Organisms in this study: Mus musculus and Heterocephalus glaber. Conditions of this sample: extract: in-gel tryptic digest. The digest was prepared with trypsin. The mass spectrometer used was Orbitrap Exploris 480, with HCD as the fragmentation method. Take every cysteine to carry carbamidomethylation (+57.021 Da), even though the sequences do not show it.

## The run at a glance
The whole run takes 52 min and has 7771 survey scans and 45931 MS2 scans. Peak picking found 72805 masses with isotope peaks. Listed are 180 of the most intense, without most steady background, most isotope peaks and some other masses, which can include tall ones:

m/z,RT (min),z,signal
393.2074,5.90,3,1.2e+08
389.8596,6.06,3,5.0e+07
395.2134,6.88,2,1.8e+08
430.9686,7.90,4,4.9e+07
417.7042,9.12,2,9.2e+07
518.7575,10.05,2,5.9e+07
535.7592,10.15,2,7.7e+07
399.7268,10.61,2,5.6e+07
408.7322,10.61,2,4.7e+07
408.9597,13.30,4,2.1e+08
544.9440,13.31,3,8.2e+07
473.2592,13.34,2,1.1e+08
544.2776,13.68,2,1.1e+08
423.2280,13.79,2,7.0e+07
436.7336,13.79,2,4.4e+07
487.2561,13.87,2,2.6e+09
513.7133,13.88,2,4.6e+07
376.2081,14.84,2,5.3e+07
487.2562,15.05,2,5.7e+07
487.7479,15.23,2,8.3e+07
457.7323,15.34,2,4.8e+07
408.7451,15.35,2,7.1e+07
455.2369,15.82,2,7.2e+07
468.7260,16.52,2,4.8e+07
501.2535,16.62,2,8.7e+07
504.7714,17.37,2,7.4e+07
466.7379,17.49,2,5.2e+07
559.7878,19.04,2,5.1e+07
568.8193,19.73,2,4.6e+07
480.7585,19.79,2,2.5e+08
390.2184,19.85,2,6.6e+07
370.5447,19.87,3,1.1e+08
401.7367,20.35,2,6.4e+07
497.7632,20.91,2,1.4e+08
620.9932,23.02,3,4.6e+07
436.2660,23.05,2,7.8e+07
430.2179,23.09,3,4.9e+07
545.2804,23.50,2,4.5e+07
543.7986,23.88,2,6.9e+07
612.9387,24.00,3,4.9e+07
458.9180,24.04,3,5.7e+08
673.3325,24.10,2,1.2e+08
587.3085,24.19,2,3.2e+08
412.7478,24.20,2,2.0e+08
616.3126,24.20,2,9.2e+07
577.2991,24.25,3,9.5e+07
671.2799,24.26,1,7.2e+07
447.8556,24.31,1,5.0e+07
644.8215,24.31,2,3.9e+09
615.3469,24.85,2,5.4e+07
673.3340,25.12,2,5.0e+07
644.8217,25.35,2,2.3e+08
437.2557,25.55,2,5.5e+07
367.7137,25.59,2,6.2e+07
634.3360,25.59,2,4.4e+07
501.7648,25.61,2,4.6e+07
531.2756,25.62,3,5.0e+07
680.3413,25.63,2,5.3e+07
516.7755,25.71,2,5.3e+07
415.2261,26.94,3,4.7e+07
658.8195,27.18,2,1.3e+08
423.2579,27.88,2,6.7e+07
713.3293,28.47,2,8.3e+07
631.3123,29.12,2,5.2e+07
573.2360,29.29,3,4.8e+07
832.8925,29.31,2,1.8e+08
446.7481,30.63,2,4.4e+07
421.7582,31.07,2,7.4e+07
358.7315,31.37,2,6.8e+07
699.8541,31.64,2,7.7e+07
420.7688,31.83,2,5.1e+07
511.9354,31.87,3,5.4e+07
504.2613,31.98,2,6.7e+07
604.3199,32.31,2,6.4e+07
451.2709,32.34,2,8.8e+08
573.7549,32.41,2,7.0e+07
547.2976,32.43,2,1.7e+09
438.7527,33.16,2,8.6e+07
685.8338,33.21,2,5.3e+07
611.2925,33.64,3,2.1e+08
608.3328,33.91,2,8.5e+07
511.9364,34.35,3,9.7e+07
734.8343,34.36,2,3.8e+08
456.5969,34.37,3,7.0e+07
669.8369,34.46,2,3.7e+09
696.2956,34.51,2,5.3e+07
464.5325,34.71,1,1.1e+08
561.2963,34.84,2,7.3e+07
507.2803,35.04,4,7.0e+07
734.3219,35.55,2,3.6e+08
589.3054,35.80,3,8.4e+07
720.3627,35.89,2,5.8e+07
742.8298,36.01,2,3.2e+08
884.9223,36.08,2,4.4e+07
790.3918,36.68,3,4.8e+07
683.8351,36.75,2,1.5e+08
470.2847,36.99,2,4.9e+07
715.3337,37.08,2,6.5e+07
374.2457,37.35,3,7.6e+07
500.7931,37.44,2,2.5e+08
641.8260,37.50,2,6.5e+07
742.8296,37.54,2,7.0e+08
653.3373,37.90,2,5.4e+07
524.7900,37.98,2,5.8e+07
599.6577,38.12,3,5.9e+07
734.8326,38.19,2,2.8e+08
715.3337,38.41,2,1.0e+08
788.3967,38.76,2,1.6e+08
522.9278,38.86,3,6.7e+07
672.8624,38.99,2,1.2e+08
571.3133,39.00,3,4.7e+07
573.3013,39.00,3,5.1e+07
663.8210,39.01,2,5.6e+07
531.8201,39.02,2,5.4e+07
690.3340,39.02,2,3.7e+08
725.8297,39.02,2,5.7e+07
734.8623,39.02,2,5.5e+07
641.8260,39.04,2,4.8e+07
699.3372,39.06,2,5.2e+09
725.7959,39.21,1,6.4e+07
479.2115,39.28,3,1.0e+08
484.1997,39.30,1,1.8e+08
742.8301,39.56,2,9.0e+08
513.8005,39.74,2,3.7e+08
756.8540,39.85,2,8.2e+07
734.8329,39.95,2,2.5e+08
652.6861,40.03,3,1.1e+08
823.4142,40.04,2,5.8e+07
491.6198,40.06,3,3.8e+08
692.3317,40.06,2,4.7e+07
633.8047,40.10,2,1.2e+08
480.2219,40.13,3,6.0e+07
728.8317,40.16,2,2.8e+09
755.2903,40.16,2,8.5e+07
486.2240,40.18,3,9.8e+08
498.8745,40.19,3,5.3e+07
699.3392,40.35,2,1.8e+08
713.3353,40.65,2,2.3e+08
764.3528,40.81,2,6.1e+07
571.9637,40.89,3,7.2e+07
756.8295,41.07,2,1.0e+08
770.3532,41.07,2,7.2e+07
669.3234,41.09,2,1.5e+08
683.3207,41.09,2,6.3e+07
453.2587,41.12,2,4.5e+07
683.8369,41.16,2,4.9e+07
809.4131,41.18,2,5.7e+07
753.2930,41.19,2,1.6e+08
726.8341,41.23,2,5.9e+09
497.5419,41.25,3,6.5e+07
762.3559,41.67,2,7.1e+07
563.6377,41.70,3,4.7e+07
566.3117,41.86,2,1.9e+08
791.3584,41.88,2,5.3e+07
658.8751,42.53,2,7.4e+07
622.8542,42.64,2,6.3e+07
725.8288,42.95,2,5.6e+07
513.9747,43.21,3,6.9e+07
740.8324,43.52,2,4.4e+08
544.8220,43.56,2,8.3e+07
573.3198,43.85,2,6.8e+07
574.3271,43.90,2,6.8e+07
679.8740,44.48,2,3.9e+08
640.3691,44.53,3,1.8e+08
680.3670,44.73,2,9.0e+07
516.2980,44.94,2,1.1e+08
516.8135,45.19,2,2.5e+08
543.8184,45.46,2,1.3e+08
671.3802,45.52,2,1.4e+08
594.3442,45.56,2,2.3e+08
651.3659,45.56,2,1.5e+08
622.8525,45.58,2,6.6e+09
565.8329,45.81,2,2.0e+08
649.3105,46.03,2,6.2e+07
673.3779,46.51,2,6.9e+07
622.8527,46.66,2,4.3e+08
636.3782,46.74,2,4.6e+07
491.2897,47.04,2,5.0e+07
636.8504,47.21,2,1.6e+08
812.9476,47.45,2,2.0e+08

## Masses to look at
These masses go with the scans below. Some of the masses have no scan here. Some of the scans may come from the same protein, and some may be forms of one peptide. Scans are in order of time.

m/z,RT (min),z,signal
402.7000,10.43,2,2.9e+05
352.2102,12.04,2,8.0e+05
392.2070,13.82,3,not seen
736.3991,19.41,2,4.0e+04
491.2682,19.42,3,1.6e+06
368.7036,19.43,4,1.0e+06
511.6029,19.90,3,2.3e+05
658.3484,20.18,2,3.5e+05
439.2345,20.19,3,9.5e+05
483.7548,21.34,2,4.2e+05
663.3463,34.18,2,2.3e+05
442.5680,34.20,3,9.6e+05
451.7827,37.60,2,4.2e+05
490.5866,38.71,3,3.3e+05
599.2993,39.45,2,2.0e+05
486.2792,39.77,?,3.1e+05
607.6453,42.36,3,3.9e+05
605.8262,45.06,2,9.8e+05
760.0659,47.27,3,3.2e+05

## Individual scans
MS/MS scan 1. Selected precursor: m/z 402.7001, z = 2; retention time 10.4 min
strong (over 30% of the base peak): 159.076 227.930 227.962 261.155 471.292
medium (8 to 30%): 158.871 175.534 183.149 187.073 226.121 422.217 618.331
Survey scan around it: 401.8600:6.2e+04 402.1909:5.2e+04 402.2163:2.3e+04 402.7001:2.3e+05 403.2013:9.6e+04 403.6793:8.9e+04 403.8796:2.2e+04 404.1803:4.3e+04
Rank 1: DAM(ox)PINK - near certain
Source protein: ATP-dependent zinc metalloprotease YME1L1 (Yme1l1, O88967, Mus musculus)
Fragment ions:
a2	159.076
b2	187.073
y2	261.155
y4	471.292
y5	618.331

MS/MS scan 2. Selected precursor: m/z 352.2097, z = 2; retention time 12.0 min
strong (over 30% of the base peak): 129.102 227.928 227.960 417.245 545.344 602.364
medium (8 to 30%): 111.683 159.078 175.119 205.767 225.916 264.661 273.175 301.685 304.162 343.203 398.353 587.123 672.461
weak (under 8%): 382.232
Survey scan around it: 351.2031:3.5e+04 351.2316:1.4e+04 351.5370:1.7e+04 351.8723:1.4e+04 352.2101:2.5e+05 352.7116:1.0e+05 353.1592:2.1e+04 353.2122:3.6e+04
Rank 1: no reliable match

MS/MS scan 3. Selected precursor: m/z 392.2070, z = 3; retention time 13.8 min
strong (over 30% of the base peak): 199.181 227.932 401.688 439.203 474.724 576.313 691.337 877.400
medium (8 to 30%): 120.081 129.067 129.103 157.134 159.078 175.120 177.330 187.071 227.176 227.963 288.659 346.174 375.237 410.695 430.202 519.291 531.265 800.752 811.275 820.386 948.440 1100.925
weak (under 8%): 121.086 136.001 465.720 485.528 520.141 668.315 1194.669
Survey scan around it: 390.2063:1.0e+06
Rank 1: LLAGEDGKSER - near certain
Source protein: LIM and calponin homology domains-containing protein 1 (Limch1, A0AAX6T6W4, Heterocephalus glaber)
Fragment ions:
internal AG	129.067
internal GE-CO	159.078
y1	175.120
internal GE	187.071
a2	199.181
b2	227.176
y5^2	288.659
y6^2	346.174
y7-H2O^2	401.688
y7^2	410.695
y8-H2O^2	430.202
y8^2	439.203
y9-H2O^2	465.720
y9^2	474.724
y4	519.291
y10^2	531.265
y5	576.313
y6	691.337
y7	820.386
y8	877.400
y9	948.440

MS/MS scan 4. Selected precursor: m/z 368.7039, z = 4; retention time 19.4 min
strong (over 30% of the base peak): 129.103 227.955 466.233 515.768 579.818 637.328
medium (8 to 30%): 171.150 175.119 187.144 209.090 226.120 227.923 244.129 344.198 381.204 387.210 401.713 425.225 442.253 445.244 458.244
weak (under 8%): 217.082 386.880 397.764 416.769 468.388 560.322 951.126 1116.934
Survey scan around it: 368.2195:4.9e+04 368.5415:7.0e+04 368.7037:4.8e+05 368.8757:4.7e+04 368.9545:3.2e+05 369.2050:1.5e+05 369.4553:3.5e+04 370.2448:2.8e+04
Rank 1: VVDKVEDEVQRR - near certain
Source protein: Phenylalanine--tRNA ligase alpha subunit (Farsa, A0AAX6QFI4, Heterocephalus glaber)
Fragment ions:
a2	171.150
y1	175.119
internal DK	244.129
y5^2	344.198
y9^3	386.880
y6^2	401.713
y10^3	425.225
y3-NH3	442.253
y11^3	458.244
y7^2	466.233
y8^2	515.768
y9^2	579.818
y10^2	637.328

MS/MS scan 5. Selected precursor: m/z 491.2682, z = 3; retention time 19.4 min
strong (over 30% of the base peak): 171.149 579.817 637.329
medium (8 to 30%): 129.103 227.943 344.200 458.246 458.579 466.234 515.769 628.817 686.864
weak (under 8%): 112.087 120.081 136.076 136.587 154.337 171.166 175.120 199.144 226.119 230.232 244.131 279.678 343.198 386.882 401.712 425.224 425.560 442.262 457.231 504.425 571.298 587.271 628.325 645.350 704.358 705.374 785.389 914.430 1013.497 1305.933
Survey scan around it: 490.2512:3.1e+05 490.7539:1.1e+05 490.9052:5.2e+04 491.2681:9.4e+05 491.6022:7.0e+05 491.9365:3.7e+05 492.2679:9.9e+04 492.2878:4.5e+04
Same neutral mass as scan 4, at another charge and at about the same time. Shared peaks include that scan's y6^2, y7^2, y8^2, y9^2, y9^3, y10^2, y10^3 and y11^3.
Rank 1: VVDKVEDEVQRR - near certain
Source protein: Phenylalanine--tRNA ligase alpha subunit (Farsa, A0AAX6QFI4, Heterocephalus glaber)
Fragment ions:
immonium R-NH3	112.087
a2	171.149
y1	175.120
b2	199.144
internal DK	244.131
y4^2	279.678
internal VDK	343.198
y5^2	344.200
y9^3	386.882
y6^2	401.712
y10^3	425.224
y10^3+i	425.560
b4	442.262
y7-H2O^2	457.231
y11^3	458.246
y11^3+i	458.579
y7^2	466.234
y8^2	515.769
b10^2	571.298
y9^2	579.817
y10-H2O^2	628.325
y10-NH3^2	628.817
y10^2	637.329
y11^2	686.864

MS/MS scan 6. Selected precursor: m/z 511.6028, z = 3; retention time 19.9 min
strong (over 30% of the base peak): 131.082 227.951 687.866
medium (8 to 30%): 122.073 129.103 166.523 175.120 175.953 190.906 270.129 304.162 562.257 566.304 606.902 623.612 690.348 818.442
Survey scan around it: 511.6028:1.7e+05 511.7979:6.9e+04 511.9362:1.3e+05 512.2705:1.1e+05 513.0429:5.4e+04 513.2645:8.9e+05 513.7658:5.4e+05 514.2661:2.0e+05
Rank 1: SASQDLIKKEEER - near certain
Source protein: LIM and calponin homology domains-containing protein 1 (Limch1, A0AAX6T6W4, Heterocephalus glaber)
Fragment ions:
a2	131.082
y1	175.120
y2	304.162
y4	562.257
y11^2	687.866
y5	690.348
y6	818.442

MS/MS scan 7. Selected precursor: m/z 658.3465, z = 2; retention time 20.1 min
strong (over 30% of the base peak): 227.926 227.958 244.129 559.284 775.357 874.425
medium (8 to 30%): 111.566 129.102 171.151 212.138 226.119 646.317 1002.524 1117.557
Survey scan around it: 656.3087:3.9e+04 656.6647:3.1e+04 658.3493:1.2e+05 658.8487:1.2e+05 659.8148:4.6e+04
Rank 1: VVDKVEDEVQR - near certain
Source protein: Phenylalanine--tRNA ligase alpha subunit (Farsa, A0AAX6QFI4, Heterocephalus glaber)
Fragment ions:
a2	171.151
internal DK	244.129
y9^2	559.284
y5	646.317
y6	775.357
y7	874.425
y8	1002.524
y9	1117.557

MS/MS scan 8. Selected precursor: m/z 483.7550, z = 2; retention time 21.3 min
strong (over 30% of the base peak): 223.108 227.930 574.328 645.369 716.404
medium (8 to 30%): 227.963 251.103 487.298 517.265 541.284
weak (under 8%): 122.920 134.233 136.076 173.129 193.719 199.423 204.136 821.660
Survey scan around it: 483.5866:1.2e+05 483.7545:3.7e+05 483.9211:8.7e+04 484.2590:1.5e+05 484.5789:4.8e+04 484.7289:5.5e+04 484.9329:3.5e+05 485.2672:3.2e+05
Rank 1: SYAASIQAR - near certain
Source protein: Inter-alpha-trypsin inhibitor heavy chain H4 isoform X1 (Itih4, A0AAX6Q0G7, Heterocephalus glaber)
Fragment ions:
immonium Y	136.076
a2	223.108
b2	251.103
y4	487.298
y5	574.328
y6	645.369
y7	716.404

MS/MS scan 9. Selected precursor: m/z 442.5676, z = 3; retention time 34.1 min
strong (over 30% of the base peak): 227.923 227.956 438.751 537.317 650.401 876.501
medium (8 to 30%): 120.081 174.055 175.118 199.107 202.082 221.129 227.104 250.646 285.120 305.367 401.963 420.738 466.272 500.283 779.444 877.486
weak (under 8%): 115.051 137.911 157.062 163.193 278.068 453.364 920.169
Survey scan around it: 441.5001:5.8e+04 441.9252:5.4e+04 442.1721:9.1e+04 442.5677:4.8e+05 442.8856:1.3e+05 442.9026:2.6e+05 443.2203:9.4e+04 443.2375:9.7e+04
Rank 1: SNTFPELAYRK - near certain
Source protein: Phenylalanine--tRNA ligase beta subunit (FARSB, G5BGY3, Heterocephalus glaber)
Fragment ions:
immonium F	120.081
internal PE-CO	199.107
b2	202.082
internal PE	227.104
b3-H2O	285.120
y7^2	438.751
y3	466.272
y4	537.317
y5	650.401
y6	779.444
y7	876.501

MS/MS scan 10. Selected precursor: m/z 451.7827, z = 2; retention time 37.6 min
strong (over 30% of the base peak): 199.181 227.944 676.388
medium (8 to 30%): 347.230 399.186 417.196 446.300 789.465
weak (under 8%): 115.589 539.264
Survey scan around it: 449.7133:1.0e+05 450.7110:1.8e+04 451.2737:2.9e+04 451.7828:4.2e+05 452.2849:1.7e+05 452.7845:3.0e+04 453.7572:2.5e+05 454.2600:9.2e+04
Rank 1: LLTEVSLK - near certain
Source protein: Phenylalanine--tRNA ligase alpha subunit (Farsa, A0AAX6QFI4, Heterocephalus glaber)
Fragment ions:
a2	199.181
y3	347.230
internal TEVS	417.196
y4	446.300
y6	676.388
y7	789.465

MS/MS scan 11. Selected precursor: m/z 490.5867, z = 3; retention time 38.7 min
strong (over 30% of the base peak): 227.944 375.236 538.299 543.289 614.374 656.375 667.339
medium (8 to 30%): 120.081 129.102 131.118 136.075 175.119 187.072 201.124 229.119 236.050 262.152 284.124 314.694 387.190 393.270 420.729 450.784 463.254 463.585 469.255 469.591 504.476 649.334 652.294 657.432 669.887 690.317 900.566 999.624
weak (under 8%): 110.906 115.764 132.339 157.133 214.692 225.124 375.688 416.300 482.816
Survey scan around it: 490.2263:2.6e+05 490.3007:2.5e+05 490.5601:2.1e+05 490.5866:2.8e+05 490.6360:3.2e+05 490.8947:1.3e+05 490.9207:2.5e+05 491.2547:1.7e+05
Rank 1: LSRADLM(ox)EYLSR - near certain
Source protein: Cytochrome b-c1 complex subunit 1, mitochondrial (LOC101719627, G5AVL7, Heterocephalus glaber)
Fragment ions:
immonium Y	136.075
y1	175.119
b2	201.124
y2	262.152
y3	375.236
precursor-CH4SO^3	469.255
precursor-CH4SO^3+i	469.591
y4	538.299
b5	543.289
y5-H2O	649.334
b6	656.375
y5	667.339

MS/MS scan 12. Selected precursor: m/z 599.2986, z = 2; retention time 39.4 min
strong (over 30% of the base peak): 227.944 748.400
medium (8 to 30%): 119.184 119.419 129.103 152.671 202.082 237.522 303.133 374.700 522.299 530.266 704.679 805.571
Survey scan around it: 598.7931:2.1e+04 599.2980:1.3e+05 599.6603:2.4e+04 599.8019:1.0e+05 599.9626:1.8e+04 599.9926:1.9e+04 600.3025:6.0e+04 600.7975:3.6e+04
Relative to scan 9, this peptide measures about 128.10 Da lighter. Shared peaks include scan 9's b2. Shifted by that mass, divided by the ion's charge: scan 9's y5 to 522.299 (y4 here), y7 to 748.400 (y6 here), y7^2 to 374.700 (y6^2 here).
Rank 1: SNTFPELAYR - very likely
Source protein: Phenylalanine--tRNA ligase beta subunit (FARSB, G5BGY3, Heterocephalus glaber)
Fragment ions:
b2	202.082
b3	303.133
y6^2	374.700
y4	522.299
y6	748.400

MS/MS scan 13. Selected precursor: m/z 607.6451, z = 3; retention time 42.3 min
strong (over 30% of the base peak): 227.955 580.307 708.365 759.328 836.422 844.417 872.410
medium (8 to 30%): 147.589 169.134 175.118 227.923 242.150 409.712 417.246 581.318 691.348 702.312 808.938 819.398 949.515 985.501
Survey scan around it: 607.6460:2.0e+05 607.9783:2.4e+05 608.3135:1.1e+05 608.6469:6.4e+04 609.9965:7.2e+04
Rank 1: SREEAEGILQQYIER - near certain
Source protein: LIM and calponin homology domains-containing protein 1 (Limch1, A0AAX6T6W4, Heterocephalus glaber)
Fragment ions:
y1	175.118
internal LQ	242.150
y6-H2O^2	409.712
y3	417.246
y4	580.307
y5-NH3	691.348
b6	702.312
y5	708.365
b7	759.328
y6-NH3	819.398
y6	836.422
a8	844.417
b8	872.410
y7	949.515
b9	985.501

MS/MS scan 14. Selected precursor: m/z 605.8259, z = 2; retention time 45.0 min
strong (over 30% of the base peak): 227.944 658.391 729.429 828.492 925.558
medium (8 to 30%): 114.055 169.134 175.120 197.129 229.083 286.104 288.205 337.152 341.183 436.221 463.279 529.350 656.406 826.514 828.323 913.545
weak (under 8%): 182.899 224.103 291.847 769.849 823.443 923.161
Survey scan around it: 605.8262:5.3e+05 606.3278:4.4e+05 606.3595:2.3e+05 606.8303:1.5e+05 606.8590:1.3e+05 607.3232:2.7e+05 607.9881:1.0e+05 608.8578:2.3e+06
Rank 1: (ac)-ADGPVAEQLLR - near certain
Source protein: Phenylalanine--tRNA ligase alpha subunit (Farsa, A0AAX6QFI4, Heterocephalus glaber)
Fragment ions:
b1	114.055
internal PV-CO	169.134
y1	175.120
internal PV	197.129
b2	229.083
b3	286.104
y2	288.205
y8^2	463.279
y4	529.350
y5	658.391
y6	729.429
y7	828.492
y8	925.558

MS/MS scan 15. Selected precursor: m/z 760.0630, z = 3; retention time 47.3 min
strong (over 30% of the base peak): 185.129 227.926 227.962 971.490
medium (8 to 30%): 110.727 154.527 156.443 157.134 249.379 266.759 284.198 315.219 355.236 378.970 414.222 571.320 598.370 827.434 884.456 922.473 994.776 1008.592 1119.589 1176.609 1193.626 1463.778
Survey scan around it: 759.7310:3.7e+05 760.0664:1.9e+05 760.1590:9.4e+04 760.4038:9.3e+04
Rank 1: ALVAIGTHDLDSLSGPFTYTAK selected as M+1 - very likely
Source protein: Phenylalanine--tRNA ligase beta subunit (FARSB, G5BGY3, Heterocephalus glaber)
Fragment ions:
a2	157.134
b2	185.129
b3	284.198
b4	355.236
y7^2	414.222
y7	827.434
y8	884.456
y9	971.490
b12	1193.626

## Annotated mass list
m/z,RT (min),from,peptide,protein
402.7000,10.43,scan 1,DAM(ox)PINK,Yme1l1
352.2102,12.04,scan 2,no label,-
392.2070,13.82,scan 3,LLAGEDGKSER,Limch1
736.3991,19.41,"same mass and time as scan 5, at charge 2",VVDKVEDEVQRR,Farsa
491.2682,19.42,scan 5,VVDKVEDEVQRR,Farsa
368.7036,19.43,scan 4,VVDKVEDEVQRR,Farsa
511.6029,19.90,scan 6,SASQDLIKKEEER,Limch1
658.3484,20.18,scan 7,VVDKVEDEVQR,Farsa
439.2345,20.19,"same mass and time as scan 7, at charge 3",VVDKVEDEVQR,Farsa
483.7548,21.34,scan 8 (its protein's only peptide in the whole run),SYAASIQAR,Itih4 (rests on one peptide)
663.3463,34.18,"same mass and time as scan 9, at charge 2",SNTFPELAYRK,FARSB
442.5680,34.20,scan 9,SNTFPELAYRK,FARSB
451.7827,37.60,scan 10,LLTEVSLK,Farsa
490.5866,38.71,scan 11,LSRADLM(ox)EYLSR,"Cytochrome b-c1 complex subunit 1, mitochondrial (G5AVL7)"
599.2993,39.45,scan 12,SNTFPELAYR,FARSB
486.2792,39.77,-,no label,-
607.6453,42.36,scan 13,SREEAEGILQQYIER,Limch1
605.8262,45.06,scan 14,(ac)-ADGPVAEQLLR,Farsa
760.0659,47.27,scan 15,ALVAIGTHDLDSLSGPFTYTAK selected as M+1,FARSB

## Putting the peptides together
- Scans 3, 6 and 13: 3 peptides of LIM and calponin homology domains-containing protein 1 (Limch1, A0AAX6T6W4, Heterocephalus glaber). These scans cover residues 834-846, 852-862 and 892-906 of its 1569 residues.
- Scans 4, 5, 7, 10 and 14: 4 peptides of Phenylalanine--tRNA ligase alpha subunit (Farsa, A0AAX6QFI4, Heterocephalus glaber). These scans cover residues 2-12, 128-139 and 164-171 of its 504 residues.
- Scans 9, 12 and 15: 3 peptides of Phenylalanine--tRNA ligase beta subunit (FARSB, G5BGY3, Heterocephalus glaber). These scans cover residues 155-176 and 296-306 of its 589 residues.